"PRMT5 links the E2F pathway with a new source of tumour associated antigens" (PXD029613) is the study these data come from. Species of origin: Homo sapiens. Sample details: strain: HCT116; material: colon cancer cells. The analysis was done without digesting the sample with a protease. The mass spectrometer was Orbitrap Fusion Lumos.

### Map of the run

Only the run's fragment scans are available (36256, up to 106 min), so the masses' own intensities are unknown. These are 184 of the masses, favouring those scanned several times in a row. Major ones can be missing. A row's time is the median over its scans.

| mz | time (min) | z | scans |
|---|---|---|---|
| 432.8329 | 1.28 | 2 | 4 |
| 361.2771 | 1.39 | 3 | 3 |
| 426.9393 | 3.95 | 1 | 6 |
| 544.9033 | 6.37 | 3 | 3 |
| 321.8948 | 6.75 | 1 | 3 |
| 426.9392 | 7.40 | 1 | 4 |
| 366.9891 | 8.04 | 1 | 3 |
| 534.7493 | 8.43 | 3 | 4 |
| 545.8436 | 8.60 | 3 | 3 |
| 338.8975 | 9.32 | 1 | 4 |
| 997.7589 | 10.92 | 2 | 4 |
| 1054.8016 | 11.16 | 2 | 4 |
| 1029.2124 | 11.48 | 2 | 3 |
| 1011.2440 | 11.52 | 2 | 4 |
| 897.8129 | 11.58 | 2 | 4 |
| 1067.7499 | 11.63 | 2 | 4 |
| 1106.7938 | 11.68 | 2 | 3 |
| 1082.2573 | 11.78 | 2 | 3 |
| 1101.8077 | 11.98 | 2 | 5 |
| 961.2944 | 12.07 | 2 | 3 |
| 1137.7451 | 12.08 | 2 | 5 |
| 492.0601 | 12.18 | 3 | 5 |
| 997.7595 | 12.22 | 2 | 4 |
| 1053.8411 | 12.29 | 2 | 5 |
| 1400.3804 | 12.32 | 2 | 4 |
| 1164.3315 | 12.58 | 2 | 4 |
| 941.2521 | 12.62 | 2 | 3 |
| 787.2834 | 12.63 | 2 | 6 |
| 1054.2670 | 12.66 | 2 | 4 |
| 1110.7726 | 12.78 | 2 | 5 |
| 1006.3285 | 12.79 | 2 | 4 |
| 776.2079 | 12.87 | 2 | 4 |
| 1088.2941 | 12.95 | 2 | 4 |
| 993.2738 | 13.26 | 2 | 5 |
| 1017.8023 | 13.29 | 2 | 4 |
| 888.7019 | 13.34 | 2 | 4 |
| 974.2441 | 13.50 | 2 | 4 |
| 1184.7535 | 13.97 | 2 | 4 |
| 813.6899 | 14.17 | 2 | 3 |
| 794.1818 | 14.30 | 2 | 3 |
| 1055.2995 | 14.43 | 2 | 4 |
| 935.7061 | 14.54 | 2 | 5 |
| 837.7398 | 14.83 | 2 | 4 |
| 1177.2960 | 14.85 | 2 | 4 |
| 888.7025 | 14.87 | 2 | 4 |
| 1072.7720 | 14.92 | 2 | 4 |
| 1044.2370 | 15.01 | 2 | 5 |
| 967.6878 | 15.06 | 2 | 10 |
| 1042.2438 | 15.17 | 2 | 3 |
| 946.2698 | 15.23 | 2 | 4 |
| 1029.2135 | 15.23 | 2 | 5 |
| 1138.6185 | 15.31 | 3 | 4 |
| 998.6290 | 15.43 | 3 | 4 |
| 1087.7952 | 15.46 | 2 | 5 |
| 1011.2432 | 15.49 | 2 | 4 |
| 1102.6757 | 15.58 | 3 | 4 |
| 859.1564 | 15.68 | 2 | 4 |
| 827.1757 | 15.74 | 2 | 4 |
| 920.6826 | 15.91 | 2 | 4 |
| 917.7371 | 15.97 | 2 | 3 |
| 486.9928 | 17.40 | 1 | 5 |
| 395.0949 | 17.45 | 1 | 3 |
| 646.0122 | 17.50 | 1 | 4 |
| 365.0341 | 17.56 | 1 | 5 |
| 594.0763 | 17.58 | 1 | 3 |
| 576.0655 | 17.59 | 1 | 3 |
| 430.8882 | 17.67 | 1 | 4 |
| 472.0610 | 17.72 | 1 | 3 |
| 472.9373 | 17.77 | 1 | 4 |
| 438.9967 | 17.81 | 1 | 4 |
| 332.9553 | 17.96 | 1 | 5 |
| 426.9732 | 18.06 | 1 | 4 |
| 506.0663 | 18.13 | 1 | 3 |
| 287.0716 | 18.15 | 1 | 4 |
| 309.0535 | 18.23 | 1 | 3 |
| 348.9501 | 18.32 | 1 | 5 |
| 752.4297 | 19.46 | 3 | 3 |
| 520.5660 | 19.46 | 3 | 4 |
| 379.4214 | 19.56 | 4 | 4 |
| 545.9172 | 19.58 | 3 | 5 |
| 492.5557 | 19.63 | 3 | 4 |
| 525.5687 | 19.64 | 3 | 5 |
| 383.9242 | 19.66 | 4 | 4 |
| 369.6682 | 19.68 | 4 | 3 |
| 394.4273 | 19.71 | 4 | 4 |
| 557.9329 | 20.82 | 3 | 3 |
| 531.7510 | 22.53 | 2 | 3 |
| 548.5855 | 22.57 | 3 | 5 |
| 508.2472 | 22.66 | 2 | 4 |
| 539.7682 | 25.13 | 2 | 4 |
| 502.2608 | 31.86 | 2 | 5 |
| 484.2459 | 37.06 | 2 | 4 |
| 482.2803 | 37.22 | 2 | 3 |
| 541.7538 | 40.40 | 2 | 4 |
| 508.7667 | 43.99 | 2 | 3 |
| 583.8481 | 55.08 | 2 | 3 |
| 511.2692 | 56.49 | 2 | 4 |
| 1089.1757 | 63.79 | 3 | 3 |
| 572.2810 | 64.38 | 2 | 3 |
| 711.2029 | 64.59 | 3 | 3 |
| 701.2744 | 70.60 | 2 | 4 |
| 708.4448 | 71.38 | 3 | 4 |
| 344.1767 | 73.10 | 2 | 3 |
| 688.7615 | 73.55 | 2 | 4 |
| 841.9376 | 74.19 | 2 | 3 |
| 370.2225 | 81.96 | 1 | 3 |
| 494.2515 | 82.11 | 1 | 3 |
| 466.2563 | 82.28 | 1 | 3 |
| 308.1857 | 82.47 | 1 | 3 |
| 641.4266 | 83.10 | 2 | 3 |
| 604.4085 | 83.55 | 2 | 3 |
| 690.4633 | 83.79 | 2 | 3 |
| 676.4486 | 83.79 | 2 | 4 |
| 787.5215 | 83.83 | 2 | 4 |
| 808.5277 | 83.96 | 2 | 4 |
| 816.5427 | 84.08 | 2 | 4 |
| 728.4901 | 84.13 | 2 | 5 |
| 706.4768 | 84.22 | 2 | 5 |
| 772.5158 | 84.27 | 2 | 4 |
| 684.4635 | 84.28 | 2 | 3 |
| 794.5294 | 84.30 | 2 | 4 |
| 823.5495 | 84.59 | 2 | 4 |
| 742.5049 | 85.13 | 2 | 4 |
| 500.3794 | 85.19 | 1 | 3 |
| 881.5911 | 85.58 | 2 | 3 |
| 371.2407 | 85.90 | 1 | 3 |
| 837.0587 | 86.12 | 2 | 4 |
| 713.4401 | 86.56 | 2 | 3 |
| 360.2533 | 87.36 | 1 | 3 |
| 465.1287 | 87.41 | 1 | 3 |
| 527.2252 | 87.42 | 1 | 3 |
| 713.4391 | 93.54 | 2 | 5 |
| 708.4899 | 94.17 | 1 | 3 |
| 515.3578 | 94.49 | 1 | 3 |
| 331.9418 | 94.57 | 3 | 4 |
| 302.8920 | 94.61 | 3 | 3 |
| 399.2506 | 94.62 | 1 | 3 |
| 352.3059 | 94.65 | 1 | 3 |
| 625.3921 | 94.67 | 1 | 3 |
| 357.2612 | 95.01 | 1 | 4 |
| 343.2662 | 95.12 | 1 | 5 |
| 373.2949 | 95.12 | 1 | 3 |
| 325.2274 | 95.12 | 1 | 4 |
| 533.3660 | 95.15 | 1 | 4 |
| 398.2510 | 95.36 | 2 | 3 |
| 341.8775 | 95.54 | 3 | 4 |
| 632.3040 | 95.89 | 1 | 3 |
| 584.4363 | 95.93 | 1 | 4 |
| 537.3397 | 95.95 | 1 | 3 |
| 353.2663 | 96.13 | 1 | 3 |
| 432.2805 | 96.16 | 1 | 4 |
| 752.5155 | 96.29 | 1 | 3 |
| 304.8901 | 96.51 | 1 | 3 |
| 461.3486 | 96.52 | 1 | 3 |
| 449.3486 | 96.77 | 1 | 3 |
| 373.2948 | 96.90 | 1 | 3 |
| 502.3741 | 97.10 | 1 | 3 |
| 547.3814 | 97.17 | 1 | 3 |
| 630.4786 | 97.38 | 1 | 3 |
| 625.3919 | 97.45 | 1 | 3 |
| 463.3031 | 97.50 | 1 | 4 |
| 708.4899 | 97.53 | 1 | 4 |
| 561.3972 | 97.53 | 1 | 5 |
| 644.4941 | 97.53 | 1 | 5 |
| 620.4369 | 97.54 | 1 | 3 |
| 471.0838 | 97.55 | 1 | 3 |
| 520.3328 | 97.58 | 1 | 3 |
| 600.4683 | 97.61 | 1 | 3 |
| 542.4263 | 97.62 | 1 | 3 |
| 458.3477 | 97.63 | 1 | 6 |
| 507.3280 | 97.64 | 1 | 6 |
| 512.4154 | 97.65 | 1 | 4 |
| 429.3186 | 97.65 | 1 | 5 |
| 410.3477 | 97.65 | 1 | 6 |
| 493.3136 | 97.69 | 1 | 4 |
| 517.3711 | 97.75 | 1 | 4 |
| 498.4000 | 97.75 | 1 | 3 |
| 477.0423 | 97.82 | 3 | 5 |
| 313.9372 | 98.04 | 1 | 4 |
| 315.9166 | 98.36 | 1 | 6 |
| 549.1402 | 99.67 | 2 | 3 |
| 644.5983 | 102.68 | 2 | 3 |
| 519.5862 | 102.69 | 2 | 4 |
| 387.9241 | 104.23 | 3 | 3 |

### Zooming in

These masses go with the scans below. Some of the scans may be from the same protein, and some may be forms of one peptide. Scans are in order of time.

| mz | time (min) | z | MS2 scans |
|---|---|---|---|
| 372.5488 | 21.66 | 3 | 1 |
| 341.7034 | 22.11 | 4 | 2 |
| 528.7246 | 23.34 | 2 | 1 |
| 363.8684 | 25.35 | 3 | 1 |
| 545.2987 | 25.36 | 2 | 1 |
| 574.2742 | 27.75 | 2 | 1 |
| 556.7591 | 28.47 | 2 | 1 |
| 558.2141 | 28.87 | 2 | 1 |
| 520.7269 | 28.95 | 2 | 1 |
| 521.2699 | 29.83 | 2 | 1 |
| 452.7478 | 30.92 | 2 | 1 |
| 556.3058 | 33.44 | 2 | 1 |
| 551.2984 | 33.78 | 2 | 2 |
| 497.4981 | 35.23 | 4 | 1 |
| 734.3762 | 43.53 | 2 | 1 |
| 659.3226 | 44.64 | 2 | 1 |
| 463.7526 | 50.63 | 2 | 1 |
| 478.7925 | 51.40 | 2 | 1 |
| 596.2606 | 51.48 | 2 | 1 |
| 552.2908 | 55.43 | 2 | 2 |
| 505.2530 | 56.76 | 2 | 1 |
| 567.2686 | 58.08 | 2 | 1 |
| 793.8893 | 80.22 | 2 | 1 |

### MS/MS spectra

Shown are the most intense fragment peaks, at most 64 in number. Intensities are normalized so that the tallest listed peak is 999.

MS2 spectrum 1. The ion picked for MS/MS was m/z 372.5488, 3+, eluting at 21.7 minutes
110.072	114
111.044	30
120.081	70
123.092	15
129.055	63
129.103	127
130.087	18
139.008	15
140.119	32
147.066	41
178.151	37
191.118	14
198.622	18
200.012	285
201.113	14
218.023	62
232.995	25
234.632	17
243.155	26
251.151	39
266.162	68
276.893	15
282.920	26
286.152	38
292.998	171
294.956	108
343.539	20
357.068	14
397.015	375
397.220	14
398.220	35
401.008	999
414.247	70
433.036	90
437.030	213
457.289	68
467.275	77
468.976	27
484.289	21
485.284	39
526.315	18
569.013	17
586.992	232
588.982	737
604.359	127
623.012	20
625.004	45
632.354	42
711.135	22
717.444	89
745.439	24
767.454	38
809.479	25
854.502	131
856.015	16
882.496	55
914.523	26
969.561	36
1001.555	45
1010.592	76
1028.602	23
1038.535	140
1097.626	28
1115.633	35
Assignment: REKAFIHKS - 0.90
From: Zinc finger protein 551 (ZNF551, Q7Z340)
What each peak is: {"y4": 484.289, "b2": 286.152, "b3": 414.247, "b4": 485.284, "b5": 632.354, "b6": 745.439, "b7": 882.496, "b8": 1010.592, "b3-17": 397.220, "b3-18^2": 198.622, "b4-18": 467.275, "b4-17^2": 234.632, "a4": 457.289, "a5": 604.359, "a6": 717.444, "a7": 854.502, "prec": 1115.633, "immonium H": 110.072, "immonium F": 120.081}

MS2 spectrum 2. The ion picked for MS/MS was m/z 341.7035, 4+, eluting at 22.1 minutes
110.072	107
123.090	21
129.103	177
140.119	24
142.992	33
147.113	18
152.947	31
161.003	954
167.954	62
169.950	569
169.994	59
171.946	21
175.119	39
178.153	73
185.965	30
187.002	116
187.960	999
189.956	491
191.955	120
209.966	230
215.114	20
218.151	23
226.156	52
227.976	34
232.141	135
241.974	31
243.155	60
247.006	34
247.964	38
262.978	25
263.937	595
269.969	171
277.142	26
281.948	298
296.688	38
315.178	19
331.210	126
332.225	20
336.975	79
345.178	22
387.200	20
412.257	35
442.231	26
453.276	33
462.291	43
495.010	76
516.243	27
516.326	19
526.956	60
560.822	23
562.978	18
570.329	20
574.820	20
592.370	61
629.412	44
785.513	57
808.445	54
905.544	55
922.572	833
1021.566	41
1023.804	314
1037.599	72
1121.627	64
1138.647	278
Assignment: PKTDHRLGKVGR - 0.99
From: RNA transcription, translation and transport factor protein (RTRAF, Q9Y224)
What each peak is: {"y1": 175.119, "y2": 232.141, "y3": 331.210, "y5": 516.326, "y6": 629.412, "y7": 785.513, "y8": 922.572, "y9": 1037.599, "y10": 1138.647, "b2": 226.156, "b4": 442.231, "y2-17": 215.114, "y8-17": 905.544, "y8-17^2": 453.276, "y10-17": 1121.627, "y10-18^2": 560.822, "internal KTD": 345.178, "immonium H": 110.072}

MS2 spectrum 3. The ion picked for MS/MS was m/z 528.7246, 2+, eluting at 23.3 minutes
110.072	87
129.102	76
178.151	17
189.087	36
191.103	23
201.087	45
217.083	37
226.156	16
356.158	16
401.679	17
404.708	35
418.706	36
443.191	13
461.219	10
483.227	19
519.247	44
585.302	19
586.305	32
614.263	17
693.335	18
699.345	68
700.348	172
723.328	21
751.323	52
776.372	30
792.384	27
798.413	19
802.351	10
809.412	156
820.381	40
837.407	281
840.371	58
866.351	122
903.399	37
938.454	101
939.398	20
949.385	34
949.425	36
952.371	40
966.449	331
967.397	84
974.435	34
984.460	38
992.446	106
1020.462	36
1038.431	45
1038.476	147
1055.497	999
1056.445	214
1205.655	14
Assignment: SEM[Oxidation]HLHDTA - 0.90
From: Choline/ethanolaminephosphotransferase 1 (CEPT1, Q9Y6K0)
What each peak is: {"y2": 191.103, "y4": 443.191, "y6": 693.335, "y7": 840.371, "b2": 217.083, "b5": 614.263, "b6": 751.323, "b7": 866.351, "b8": 967.397, "y7-64": 776.372, "b7-64": 802.351, "b8-64": 903.399, "b8-18": 949.385, "a2": 189.087, "a6": 723.328, "a8": 939.398, "prec": 1056.445, "immonium H": 110.072}

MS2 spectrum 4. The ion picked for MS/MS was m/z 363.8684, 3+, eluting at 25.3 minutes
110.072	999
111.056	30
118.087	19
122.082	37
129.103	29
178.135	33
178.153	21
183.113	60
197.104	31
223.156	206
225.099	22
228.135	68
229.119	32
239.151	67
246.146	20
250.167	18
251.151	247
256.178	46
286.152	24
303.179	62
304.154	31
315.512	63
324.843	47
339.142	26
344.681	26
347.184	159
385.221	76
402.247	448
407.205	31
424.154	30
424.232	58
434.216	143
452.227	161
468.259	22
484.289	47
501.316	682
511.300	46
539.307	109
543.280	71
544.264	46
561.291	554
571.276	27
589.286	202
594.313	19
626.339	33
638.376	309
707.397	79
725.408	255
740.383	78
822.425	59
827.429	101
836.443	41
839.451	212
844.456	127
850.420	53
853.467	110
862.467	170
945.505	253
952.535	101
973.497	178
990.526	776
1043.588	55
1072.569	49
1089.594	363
Assignment: HLNSHVRQV - 0.99
From: Myc-associated zinc finger protein (MAZ, P56270)
What each peak is: {"y1": 118.087, "y2": 246.146, "y3": 402.247, "y4": 501.316, "y5": 638.376, "y6": 725.408, "y7": 839.451, "y8": 952.535, "b2": 251.151, "b4": 452.227, "b5": 589.286, "b6^2": 344.681, "b7": 844.456, "y2-18": 228.135, "y2-17": 229.119, "y3-17": 385.221, "y4-17": 484.289, "y6-18": 707.397, "y7-17": 822.425, "y8-17^2": 468.259, "b3-18": 347.184, "b4-18": 434.216, "b5-18": 571.276, "b7-17": 827.429, "a2": 223.156, "a4": 424.232, "a5": 561.291, "prec": 1089.594, "internal SH-28": 197.104, "internal SH": 225.099, "internal VR": 256.178, "internal NSH": 339.142, "immonium H": 110.072}

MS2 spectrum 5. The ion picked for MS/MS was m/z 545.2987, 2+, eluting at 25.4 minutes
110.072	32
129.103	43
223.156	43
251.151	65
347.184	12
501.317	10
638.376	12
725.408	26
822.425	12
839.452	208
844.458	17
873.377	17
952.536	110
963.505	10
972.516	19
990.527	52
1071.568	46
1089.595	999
The same neutral mass as scan 4, at another charge and at about the same time. The peaks in common include scan 4's b2, b7, y4, y5, y6, y7 and y8.
Assignment: HLNSHVRQV - 0.99
From: Myc-associated zinc finger protein (MAZ, P56270)
What each peak is: {"y4": 501.317, "y5": 638.376, "y6": 725.408, "y7": 839.452, "y8": 952.536, "b2": 251.151, "b7": 844.458, "b8": 972.516, "y7-17": 822.425, "b3-18": 347.184, "a2": 223.156, "prec": 1089.595, "immonium H": 110.072}

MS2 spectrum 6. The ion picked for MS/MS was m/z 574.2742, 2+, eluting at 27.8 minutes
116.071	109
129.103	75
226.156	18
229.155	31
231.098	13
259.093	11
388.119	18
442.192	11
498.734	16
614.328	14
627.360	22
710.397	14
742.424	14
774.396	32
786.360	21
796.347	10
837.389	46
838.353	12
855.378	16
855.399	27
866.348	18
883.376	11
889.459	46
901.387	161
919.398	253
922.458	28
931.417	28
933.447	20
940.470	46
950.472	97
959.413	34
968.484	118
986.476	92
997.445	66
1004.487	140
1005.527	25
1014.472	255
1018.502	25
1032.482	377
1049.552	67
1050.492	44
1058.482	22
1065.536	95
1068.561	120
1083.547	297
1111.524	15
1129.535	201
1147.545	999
Assignment: EEM[Oxidation]KRNDLP - 0.99
From: eIF5-mimic protein 1 (BZW2, Q9Y6E2)
What each peak is: {"y1": 116.071, "y2": 229.155, "y5": 614.328, "y6": 742.424, "y7": 889.459, "y8": 1018.502, "b2": 259.093, "b7": 919.398, "b8": 1032.482, "b3-18": 388.119, "b6-18": 786.360, "b7-64": 855.399, "b7-18": 901.387, "b8-64": 968.484, "b8-18": 1014.472, "a2": 231.098, "a8": 1004.487, "prec": 1147.545}

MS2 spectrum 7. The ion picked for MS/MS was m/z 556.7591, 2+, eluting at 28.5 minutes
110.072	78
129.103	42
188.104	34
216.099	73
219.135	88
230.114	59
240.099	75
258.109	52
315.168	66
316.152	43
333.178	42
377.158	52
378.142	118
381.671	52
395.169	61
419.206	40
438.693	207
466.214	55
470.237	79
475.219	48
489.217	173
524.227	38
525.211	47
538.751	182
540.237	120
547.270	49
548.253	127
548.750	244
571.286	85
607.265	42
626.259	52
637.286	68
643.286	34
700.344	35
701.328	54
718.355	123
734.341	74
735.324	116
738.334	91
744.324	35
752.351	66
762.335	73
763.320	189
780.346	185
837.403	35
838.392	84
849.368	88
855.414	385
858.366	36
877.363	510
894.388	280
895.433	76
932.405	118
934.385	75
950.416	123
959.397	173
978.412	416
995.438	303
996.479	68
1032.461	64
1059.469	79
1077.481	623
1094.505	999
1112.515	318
Assignment: QEHFTHNTV - 0.99
From: Protein phosphatase 3 catalytic subunit alpha (PPP3CA, Q08209)
What each peak is: {"y2": 219.135, "y3": 333.178, "y4": 470.237, "y5": 571.286, "y6": 718.355, "y7": 855.414, "b2": 258.109, "b3": 395.169, "b5": 643.286, "b6": 780.346, "b7": 894.388, "b8": 995.438, "y3-18": 315.168, "y3-17": 316.152, "y6-18": 700.344, "y6-17": 701.328, "y7-18": 837.403, "y7-17": 838.392, "y7-18^2": 419.206, "b2-18": 240.099, "b3-18": 377.158, "b3-17": 378.142, "b4-18": 524.227, "b4-17": 525.211, "b5-17": 626.259, "b6-18": 762.335, "b6-17": 763.320, "b6-18^2": 381.671, "b7-17": 877.363, "b7-18^2": 438.693, "b8-17": 978.412, "b8-18^2": 489.217, "a2": 230.114, "a6": 752.351, "prec-17^2": 548.253, "prec": 1112.515, "internal NT-28": 188.104, "internal NT": 216.099, "immonium H": 110.072}

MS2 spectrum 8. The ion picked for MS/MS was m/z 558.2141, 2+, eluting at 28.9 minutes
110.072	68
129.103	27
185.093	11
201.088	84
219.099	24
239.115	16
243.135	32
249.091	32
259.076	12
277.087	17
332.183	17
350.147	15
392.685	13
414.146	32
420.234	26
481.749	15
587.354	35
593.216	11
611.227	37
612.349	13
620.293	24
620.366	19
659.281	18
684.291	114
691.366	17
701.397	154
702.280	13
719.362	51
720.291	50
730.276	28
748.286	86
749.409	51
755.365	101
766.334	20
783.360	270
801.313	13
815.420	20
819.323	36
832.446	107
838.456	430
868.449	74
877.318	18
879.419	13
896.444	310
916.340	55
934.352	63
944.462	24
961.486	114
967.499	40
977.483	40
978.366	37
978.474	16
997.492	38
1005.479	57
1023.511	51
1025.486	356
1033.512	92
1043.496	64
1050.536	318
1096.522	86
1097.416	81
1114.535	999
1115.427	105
Assignment: HTDCPGHADY - 0.90
From: Elongation factor Tu, mitochondrial (TUFM, P49411)
What each peak is: {"y6": 659.281, "y8": 877.318, "y9": 978.366, "b2": 239.115, "b6": 611.227, "b7": 748.286, "b8": 819.323, "b9": 934.352, "b6-18": 593.216, "b7-18": 730.276, "b8-18": 801.313, "b9-18": 916.340, "a7": 720.291, "prec": 1115.427, "immonium H": 110.072}
Likely interfering peptide: M[Oxidation]EHNRVLEA, 2+, precursor 557.77. Ions: y2 219.099, b2 277.087, y3 332.183, b3 414.146, y5 587.354, b5 684.291, y6 701.397, b6 783.360, y7 838.456, b7 896.444, y8 967.499, b8 1025.486

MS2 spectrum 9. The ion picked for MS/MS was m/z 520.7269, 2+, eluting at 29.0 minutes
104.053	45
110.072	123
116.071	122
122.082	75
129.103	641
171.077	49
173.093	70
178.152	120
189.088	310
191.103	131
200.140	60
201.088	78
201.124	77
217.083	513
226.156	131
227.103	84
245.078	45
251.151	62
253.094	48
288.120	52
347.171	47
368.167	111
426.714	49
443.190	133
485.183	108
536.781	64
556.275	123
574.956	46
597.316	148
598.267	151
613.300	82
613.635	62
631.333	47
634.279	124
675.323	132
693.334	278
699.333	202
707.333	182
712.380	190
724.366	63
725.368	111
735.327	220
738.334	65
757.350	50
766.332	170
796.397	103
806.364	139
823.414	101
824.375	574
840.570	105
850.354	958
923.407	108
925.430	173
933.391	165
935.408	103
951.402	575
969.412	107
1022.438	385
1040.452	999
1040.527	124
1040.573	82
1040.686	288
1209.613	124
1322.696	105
Compared with scan 3, the neutral mass is about 16.00 Da lighter. Recurring here: that scan's b2, y2, y4 and y6. Moved by the same mass: scan 3's b5 to 598.267, b6 to 735.327, b7 to 850.354, b8 to 951.402, y7 to 824.375.
Assignment: SEMHLHDTA - 0.99
From: Choline/ethanolaminephosphotransferase 1 (CEPT1, Q9Y6K0)
What each peak is: {"y2": 191.103, "y4": 443.190, "y5": 556.275, "y6": 693.334, "y6^2": 347.171, "y7": 824.375, "b2": 217.083, "b4": 485.183, "b5": 598.267, "b6": 735.327, "b6^2": 368.167, "b7": 850.354, "b8": 951.402, "y2-18": 173.093, "y3-18": 288.120, "y6-18": 675.323, "y7-18": 806.364, "y8-18": 935.408, "b8-18": 933.391, "a2": 189.088, "a6": 707.333, "a8": 923.407, "prec": 1040.452, "internal HL": 251.151, "internal HD": 253.094, "immonium M": 104.053, "immonium H": 110.072}

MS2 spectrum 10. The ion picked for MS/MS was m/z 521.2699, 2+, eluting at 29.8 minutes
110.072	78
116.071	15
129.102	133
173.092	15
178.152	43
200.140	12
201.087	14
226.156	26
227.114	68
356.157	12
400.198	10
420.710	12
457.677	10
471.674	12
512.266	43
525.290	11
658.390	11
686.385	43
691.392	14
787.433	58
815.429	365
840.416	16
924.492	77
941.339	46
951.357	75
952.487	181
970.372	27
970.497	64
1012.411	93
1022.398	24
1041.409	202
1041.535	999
Assignment: SERVTIEHA - 0.70
From: Serine/arginine-rich splicing factor 5 (SRSF5, Q13243), if the peptide is right
What each peak is: {"y2": 227.114, "y3": 356.157, "b6": 686.385, "b7": 815.429, "b8": 952.487, "a6": 658.390, "a7": 787.433, "a8": 924.492, "prec-18^2": 512.266, "prec": 1041.535, "immonium H": 110.072}

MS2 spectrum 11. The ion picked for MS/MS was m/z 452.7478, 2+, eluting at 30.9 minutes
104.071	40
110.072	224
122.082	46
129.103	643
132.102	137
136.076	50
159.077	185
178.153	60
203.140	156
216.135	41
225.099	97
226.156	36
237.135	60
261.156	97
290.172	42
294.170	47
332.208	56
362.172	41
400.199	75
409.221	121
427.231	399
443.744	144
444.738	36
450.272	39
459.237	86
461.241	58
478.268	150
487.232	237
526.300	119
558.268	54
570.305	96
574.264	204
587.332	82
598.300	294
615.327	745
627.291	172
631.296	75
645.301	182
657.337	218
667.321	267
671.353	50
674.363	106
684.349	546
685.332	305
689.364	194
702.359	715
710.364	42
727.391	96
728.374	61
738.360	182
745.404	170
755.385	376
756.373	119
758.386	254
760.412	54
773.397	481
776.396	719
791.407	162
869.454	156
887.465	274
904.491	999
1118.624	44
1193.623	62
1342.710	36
Assignment: KSYVHSAL - 0.99
From: Ubiquitin carboxyl-terminal hydrolase 8 (USP8, P40818)
What each peak is: {"y1": 132.102, "y2": 203.140, "y3": 290.172, "y4": 427.231, "y5": 526.300, "y6": 689.364, "y7": 776.396, "b2": 216.135, "b4": 478.268, "b5": 615.327, "b6": 702.359, "b7": 773.397, "y4-18": 409.221, "y6-18": 671.353, "y7-18": 758.386, "b3-17": 362.172, "b4-17": 461.241, "b5-17": 598.300, "b6-18": 684.349, "b6-17": 685.332, "b7-18": 755.385, "b7-17": 756.373, "a4": 450.272, "a5": 587.332, "a6": 674.363, "a7": 745.404, "prec-18^2": 443.744, "prec": 904.491, "internal SA": 159.077, "internal HS": 225.099, "internal VH": 237.135, "internal YVH": 400.199, "internal SYVH": 487.232, "immonium H": 110.072, "immonium Y": 136.076}

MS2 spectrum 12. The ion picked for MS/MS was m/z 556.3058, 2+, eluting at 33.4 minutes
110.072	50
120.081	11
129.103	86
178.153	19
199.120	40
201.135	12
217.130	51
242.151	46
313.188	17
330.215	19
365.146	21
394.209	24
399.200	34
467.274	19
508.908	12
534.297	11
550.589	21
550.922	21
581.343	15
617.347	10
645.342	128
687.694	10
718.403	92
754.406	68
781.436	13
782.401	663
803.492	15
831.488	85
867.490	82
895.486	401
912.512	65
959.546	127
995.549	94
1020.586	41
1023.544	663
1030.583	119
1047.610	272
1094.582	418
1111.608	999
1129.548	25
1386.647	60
Assignment: M[Oxidation]REIVHIQA-[Amidated] - 0.50; M[Oxidation]REIVHLQA-[Amidated] - 0.50
I/L variants: identical fragment masses.
From: Tubulin beta chain (TUBB, P07437) (or a close relative)
What each peak is (first sequence): {"y2": 217.130, "y3": 330.215, "y4": 467.274, "b5": 645.342, "b6": 782.401, "b7": 895.486, "b8": 1023.544, "y2-18": 199.120, "y3-17": 313.188, "b5-64": 581.343, "b6-64": 718.403, "b7-64": 831.488, "b8-64": 959.546, "a5": 617.347, "a6": 754.406, "a7": 867.490, "a8": 995.549, "prec": 1111.608, "internal IQ": 242.151, "immonium H": 110.072}

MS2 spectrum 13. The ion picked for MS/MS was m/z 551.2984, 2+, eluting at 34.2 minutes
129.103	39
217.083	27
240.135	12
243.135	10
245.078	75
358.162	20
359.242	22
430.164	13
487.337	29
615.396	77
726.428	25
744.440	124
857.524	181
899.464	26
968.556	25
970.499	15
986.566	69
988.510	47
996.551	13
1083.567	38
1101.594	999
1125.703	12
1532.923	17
Assignment: DELEQKRAL - 0.99
From: tRNA selenocysteine 1-associated protein 1 (TRNAU1AP, Q9NX07)
What each peak is: {"y3": 359.242, "y4": 487.337, "y5": 615.396, "y6": 744.440, "y7": 857.524, "y8": 986.566, "b2": 245.078, "b3": 358.162, "b7": 899.464, "b8": 970.499, "y6-18": 726.428, "y8-18": 968.556, "a2": 217.083, "prec": 1101.594}

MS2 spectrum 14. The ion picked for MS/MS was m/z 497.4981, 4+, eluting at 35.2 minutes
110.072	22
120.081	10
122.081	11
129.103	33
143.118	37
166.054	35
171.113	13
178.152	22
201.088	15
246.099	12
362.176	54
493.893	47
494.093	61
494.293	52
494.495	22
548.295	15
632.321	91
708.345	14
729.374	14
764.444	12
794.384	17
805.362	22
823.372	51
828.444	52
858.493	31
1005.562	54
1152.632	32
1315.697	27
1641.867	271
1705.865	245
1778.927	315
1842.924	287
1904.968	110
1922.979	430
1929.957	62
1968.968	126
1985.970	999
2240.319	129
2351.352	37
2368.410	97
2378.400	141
Assignment: GSHSM[Oxidation]RYFFTSVSRPGR-[Amidated] - 0.90
From: HLA class I histocompatibility antigen, A alpha chain (HLA-A, P04439)
What each peak is: {"y8": 858.493, "y9": 1005.562, "y10": 1152.632, "y11": 1315.697, "y14": 1705.865, "y15": 1842.924, "y16": 1929.957, "y14-64": 1641.867, "y15-64": 1778.927, "immonium H": 110.072, "immonium F": 120.081}

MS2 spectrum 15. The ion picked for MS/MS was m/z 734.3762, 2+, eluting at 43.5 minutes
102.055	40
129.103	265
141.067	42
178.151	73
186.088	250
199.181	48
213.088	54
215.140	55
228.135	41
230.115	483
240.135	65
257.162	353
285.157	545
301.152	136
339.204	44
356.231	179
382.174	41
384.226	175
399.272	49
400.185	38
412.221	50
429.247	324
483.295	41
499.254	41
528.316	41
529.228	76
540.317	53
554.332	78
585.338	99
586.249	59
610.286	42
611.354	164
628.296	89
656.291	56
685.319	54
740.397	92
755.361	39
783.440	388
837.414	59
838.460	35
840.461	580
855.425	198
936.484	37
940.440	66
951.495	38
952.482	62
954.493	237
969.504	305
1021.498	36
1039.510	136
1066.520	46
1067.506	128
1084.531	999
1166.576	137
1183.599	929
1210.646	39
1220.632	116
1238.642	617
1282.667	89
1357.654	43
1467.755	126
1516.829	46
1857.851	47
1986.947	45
Assignment: GGAVVDEGPTGVKAPD-[Amidated] - 0.99
From: Monocarboxylate transporter 4 (SLC16A3, O15427)
What each peak is: {"y2": 230.115, "y3": 301.152, "y4": 429.247, "y5": 528.316, "y6": 585.338, "y8": 783.440, "y9": 840.461, "y10": 969.504, "y11": 1084.531, "y12": 1183.599, "y13": 1282.667, "b3": 186.088, "b4": 285.157, "b5": 384.226, "b6": 499.254, "b7": 628.296, "b8": 685.319, "b11": 940.440, "b12": 1039.510, "b14": 1238.642, "y4-17": 412.221, "y10-18": 951.495, "y10-17": 952.482, "y11-18": 1066.520, "y11-17": 1067.506, "y12-17": 1166.576, "b7-18": 610.286, "b12-18": 1021.498, "b14-18": 1220.632, "a4": 257.162, "a5": 356.231, "a14": 1210.646, "prec": 1467.755, "internal GAV": 228.135, "internal PTGVK": 483.295, "internal PTGVKA": 554.332, "immonium E": 102.055}

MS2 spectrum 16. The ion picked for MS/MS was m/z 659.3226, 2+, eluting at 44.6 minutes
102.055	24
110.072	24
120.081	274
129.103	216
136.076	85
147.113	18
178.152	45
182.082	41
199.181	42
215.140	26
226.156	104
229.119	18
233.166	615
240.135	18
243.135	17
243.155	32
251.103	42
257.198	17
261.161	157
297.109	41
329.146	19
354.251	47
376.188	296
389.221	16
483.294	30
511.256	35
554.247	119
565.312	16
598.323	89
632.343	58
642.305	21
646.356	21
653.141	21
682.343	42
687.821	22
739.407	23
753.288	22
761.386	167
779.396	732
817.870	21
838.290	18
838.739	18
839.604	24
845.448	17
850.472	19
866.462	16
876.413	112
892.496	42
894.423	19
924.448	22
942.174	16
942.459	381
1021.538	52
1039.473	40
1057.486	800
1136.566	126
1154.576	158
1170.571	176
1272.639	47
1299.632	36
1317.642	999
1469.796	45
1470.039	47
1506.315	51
Assignment: FIDYPKKEDY - 0.99
From: Urokinase-type plasminogen activator (PLAU, P00749)
What each peak is: {"y1": 182.082, "y2": 297.109, "y4": 554.247, "y5": 682.343, "y6": 779.396, "y7": 942.459, "y8": 1057.486, "y9": 1170.571, "b2": 261.161, "b3": 376.188, "b7": 892.496, "b8": 1021.538, "b9": 1136.566, "y6-18": 761.386, "y7-18": 924.448, "y8-18": 1039.473, "a2": 233.166, "prec": 1317.642, "internal PK": 226.156, "internal ID": 229.119, "internal KK": 257.198, "internal PKK": 354.251, "internal YPK": 389.221, "internal PKKE": 483.294, "internal PKKED": 598.323, "immonium E": 102.055, "immonium F": 120.081, "immonium Y": 136.076}

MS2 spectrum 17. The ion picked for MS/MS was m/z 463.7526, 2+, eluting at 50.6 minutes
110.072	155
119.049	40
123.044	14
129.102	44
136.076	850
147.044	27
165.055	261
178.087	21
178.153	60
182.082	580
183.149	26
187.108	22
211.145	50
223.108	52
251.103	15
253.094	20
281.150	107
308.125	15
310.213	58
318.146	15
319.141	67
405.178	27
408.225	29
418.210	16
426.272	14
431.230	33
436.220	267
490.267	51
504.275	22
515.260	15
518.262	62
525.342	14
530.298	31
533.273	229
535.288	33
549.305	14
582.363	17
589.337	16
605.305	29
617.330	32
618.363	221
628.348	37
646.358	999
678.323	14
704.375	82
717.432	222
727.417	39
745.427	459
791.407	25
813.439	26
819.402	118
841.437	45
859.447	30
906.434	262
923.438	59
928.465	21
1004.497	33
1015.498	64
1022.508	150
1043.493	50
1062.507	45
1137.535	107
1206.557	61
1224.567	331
Assignment: KSGYPLVY - 0.98
From: Zinc finger protein 503 (ZNF503, Q96F45)
What each peak is: {"y1": 182.082, "y2": 281.150, "b4": 436.220, "b5": 533.273, "b6": 646.358, "b7": 745.427, "b4-18": 418.210, "b5-18": 515.260, "b6-18": 628.348, "b7-18": 727.417, "a4": 408.225, "a6": 618.363, "a7": 717.432, "internal PL-28": 183.149, "internal PL": 211.145, "internal SGY": 308.125, "internal PLV": 310.213, "internal GYP": 318.146, "internal SGYP": 405.178, "internal GYPL": 431.230, "immonium Y": 136.076}
Likely interfering peptide: YSDVGRYIDHY, 3+, precursor 463.21. Ions: b2 251.103, y2 319.141, b6 678.323, y7 923.438, y8 1022.508, y9 1137.535, b10 1206.557, y10 1224.567

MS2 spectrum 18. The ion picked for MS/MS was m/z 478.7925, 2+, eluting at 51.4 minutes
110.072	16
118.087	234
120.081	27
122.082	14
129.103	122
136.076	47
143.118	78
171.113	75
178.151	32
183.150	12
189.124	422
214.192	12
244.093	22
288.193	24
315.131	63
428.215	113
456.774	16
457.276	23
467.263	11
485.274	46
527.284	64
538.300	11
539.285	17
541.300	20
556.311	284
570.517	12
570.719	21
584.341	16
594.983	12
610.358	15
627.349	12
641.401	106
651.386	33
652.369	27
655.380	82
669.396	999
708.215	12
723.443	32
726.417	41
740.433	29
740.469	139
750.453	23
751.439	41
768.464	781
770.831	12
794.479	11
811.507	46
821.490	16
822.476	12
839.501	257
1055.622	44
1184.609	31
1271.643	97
Assignment: KINEAIVAV - 0.99
From: RNA transcription, translation and transport factor protein (RTRAF, Q9Y224)
What each peak is: {"y1": 118.087, "y2": 189.124, "y3": 288.193, "b4": 485.274, "b5": 556.311, "b6": 669.396, "b7": 768.464, "b8": 839.501, "y2-18": 171.113, "b4-18": 467.263, "b5-18": 538.300, "b5-17": 539.285, "b6-18": 651.386, "b6-17": 652.369, "b7-18": 750.453, "b7-17": 751.439, "b8-18": 821.490, "b8-17": 822.476, "a2": 214.192, "a4": 457.276, "a6": 641.401, "a7": 740.469, "a8": 811.507, "internal NE": 244.093, "internal NEA": 315.131, "internal INEA": 428.215}

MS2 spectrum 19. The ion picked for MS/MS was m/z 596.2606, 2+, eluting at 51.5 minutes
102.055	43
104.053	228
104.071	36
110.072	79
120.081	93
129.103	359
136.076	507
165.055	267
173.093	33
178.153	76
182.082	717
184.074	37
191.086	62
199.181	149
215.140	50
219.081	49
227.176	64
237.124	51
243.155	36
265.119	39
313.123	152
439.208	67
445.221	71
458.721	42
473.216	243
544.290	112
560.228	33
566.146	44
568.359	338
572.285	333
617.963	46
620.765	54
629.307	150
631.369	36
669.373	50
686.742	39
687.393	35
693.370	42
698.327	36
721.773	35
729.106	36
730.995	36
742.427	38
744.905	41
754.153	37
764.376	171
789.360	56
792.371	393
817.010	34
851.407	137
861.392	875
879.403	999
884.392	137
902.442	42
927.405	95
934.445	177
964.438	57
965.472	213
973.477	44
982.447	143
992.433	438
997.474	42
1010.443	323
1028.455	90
Assignment: YTAHVGYSMY - 0.99
From: Homeobox protein MSX-1 (MSX1, P28360)
What each peak is: {"y1": 182.082, "y2": 313.123, "y8": 927.405, "y9": 1028.455, "b2": 265.119, "b4": 473.216, "b5": 572.285, "b6": 629.307, "b7": 792.371, "b8": 879.403, "b9": 1010.443, "b8-18": 861.392, "b9-18": 992.433, "a2": 237.124, "a4": 445.221, "a5": 544.290, "a7": 764.376, "a8": 851.407, "a9": 982.447, "internal TA": 173.093, "internal SM-28": 191.086, "internal SM": 219.081, "immonium M": 104.053, "immonium H": 110.072, "immonium Y": 136.076}

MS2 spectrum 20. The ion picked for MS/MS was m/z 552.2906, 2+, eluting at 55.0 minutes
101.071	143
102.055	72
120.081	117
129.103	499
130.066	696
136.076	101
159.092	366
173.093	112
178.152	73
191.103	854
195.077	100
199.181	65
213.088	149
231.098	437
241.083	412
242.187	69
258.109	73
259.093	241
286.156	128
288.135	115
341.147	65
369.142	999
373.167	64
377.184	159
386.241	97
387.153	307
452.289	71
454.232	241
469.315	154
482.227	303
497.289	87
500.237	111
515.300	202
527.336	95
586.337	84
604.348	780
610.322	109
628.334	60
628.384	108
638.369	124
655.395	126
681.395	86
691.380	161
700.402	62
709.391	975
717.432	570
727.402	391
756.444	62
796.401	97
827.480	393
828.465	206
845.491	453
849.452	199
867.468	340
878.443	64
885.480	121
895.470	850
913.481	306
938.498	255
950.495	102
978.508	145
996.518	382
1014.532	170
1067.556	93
Assignment: EEQIKVWTA - 0.99
From: Importin-9 (IPO9, Q96P70)
What each peak is: {"y2": 191.103, "y3": 377.184, "y5": 604.348, "y6": 717.432, "y7": 845.491, "b2": 259.093, "b3": 387.153, "b4": 500.237, "b5": 628.334, "b6": 727.402, "b7": 913.481, "b8": 1014.532, "y2-18": 173.093, "y5-18": 586.337, "y6-17": 700.402, "y7-18": 827.480, "y7-17": 828.465, "b2-18": 241.083, "b3-18": 369.142, "b4-18": 482.227, "b5-18": 610.322, "b6-18": 709.391, "b7-18": 895.470, "b8-18": 996.518, "a1": 102.055, "a2": 231.098, "internal IK": 242.187, "internal EQ": 258.109, "internal VW": 286.156, "internal WT": 288.135, "internal QIKV": 469.315, "internal KVWT": 515.300, "internal IKVW": 527.336, "immonium Q": 101.071, "immonium W": 159.092}

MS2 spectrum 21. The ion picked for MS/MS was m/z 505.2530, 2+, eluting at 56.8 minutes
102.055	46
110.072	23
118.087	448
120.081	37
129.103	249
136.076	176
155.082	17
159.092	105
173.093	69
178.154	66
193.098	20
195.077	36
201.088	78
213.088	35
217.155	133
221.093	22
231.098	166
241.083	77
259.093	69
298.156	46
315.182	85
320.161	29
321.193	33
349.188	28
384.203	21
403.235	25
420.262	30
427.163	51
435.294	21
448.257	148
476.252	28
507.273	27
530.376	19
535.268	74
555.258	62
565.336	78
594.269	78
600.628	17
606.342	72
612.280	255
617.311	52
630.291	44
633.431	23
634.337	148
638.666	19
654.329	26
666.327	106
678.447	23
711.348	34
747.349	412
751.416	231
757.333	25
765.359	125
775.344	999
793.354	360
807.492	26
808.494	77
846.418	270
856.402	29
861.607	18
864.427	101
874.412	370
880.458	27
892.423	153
Assignment: EEWKGYVV - 0.99
From: Small ribosomal subunit protein eS6 (RPS6, P62753)
What each peak is: {"y1": 118.087, "y2": 217.155, "y5": 565.336, "y6": 751.416, "y7": 880.458, "b2": 259.093, "b5": 630.291, "b6": 793.354, "b7": 892.423, "b2-18": 241.083, "b3-18": 427.163, "b4-18": 555.258, "b5-18": 612.280, "b6-18": 775.344, "b7-18": 874.412, "a1": 102.055, "a2": 231.098, "a6": 765.359, "a7": 864.427, "internal GY-28": 193.098, "internal GY": 221.093, "internal WK": 315.182, "internal GYV": 320.161, "internal KGY": 349.188, "internal KGYV": 448.257, "internal WKGY": 535.268, "immonium Y": 136.076, "immonium W": 159.092}

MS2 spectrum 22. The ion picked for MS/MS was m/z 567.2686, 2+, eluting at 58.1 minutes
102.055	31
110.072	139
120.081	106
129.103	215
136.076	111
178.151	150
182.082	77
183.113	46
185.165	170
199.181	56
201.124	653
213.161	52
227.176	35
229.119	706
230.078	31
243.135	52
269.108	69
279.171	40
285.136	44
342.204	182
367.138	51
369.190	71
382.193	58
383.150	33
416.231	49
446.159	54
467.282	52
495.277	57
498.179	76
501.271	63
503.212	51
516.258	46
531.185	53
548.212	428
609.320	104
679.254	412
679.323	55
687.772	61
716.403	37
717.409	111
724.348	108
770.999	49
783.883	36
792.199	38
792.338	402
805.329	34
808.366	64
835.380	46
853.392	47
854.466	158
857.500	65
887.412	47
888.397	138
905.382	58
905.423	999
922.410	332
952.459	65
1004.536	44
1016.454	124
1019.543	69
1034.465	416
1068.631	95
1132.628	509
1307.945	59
Assignment: VELLMHNDY - 0.99
From: Importin subunit alpha-5 (KPNA1, P52294) (or a close relative)
What each peak is: {"y1": 182.082, "y4": 548.212, "y5": 679.254, "y6": 792.338, "y7": 905.423, "y8": 1034.465, "b2": 229.119, "b3": 342.204, "b8": 952.459, "y4-17": 531.185, "y7-18": 887.412, "y7-17": 888.397, "y8-18": 1016.454, "a2": 201.124, "internal LL-28": 199.181, "internal LL": 227.176, "internal ND": 230.078, "internal EL": 243.135, "internal MH": 269.108, "internal HND": 367.138, "internal LMH": 382.193, "internal MHN": 383.150, "internal LLMH": 495.277, "internal MHND": 498.179, "immonium E": 102.055, "immonium H": 110.072, "immonium Y": 136.076}
Likely interfering peptide: VLNEYFHNV, 2+, precursor 567.78. Ions: b2 213.161, y3 369.190, y4 516.258, y5 679.323, y6 808.366, y7 922.410

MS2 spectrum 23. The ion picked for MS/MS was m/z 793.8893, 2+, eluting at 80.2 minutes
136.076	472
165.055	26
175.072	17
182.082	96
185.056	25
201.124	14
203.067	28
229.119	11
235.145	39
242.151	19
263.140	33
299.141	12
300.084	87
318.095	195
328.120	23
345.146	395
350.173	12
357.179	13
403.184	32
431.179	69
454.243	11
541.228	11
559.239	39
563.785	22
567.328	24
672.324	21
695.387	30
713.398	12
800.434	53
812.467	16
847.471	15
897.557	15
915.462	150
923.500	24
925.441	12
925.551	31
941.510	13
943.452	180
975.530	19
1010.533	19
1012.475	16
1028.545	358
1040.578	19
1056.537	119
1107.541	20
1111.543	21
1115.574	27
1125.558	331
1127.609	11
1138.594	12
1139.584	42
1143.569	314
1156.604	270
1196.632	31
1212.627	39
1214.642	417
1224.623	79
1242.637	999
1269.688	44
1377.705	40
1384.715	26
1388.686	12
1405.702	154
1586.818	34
Assignment: DSDLQLDRISVYY - 0.99
From: Tubulin beta chain (TUBB, P07437)
What each peak is: {"y1": 182.082, "y2": 345.146, "y6": 800.434, "y7": 915.462, "y8": 1028.545, "y9": 1156.604, "y10": 1269.688, "y11": 1384.715, "b2": 203.067, "b3": 318.095, "b4": 431.179, "b5": 559.239, "b6": 672.324, "b8": 943.452, "b9": 1056.537, "b10": 1143.569, "b11": 1242.637, "b12": 1405.702, "y8-18": 1010.533, "y9-18": 1138.594, "y9-17": 1139.584, "b2-18": 185.056, "b3-18": 300.084, "b5-18": 541.228, "b8-18": 925.441, "b10-18": 1125.558, "b11-18": 1224.623, "b12-17": 1388.686, "a2": 175.072, "a4": 403.184, "a10": 1115.574, "a11": 1214.642, "a12": 1377.705, "internal IS": 201.124, "internal DL": 229.119, "internal VY-28": 235.145, "internal LQ": 242.151, "internal VY": 263.140, "internal SVY": 350.173, "internal DLQ": 357.179, "immonium Y": 136.076}

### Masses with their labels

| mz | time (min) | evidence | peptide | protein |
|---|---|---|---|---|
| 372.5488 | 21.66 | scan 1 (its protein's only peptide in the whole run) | REKAFIHKS | ZNF551 (rests on one peptide) |
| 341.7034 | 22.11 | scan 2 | PKTDHRLGKVGR | RTRAF |
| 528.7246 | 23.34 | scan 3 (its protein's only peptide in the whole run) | SEM[Oxidation]HLHDTA | CEPT1 (rests on one peptide) |
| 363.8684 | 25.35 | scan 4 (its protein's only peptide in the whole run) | HLNSHVRQV | MAZ (rests on one peptide) |
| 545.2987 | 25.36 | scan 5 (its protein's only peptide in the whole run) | HLNSHVRQV | MAZ (rests on one peptide) |
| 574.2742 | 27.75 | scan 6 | EEM[Oxidation]KRNDLP | BZW2 |
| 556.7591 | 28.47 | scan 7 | QEHFTHNTV | PPP3CA |
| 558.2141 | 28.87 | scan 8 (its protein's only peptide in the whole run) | HTDCPGHADY | TUFM (rests on one peptide) |
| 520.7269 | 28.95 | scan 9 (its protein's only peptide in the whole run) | SEMHLHDTA | CEPT1 (rests on one peptide) |
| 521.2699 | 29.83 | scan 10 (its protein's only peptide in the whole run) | SERVTIEHA (uncertain) | SRSF5, if the peptide is right (rests on one peptide) |
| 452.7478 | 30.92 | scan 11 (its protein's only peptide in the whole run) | KSYVHSAL | USP8 (rests on one peptide) |
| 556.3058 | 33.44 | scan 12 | M[Oxidation]REIVHIQA-[Amidated] (I or L uncertain) | TUBB (or a close relative) |
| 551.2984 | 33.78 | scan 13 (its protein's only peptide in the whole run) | DELEQKRAL | TRNAU1AP (rests on one peptide) |
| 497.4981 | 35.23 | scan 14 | GSHSM[Oxidation]RYFFTSVSRPGR-[Amidated] | HLA-A |
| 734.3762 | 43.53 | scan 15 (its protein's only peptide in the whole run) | GGAVVDEGPTGVKAPD-[Amidated] | SLC16A3 (rests on one peptide) |
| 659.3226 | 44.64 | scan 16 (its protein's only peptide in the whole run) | FIDYPKKEDY | PLAU (rests on one peptide) |
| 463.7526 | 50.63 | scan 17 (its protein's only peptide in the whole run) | KSGYPLVY | ZNF503 (rests on one peptide) |
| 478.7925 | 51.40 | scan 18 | KINEAIVAV | RTRAF |
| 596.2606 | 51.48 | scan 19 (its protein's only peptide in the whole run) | YTAHVGYSMY | MSX1 (rests on one peptide) |
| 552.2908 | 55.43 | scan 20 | EEQIKVWTA | IPO9 |
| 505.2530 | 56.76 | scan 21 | EEWKGYVV | RPS6 |
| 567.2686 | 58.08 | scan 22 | VELLMHNDY | KPNA1 (or a close relative) |
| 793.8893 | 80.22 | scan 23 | DSDLQLDRISVYY | TUBB |

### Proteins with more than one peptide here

- Scans 2 and 18: 2 peptides of RNA transcription, translation and transport factor protein (RTRAF, Q9Y224). These scans cover residues 218-226 and 233-244 of its 244 residues.
- Scans 12 and 23: 2 peptides of Tubulin beta chain (TUBB, P07437). These scans cover residues 1-9 and 39-51 of its 444 residues. 1 of the peptides could also come from a close relative.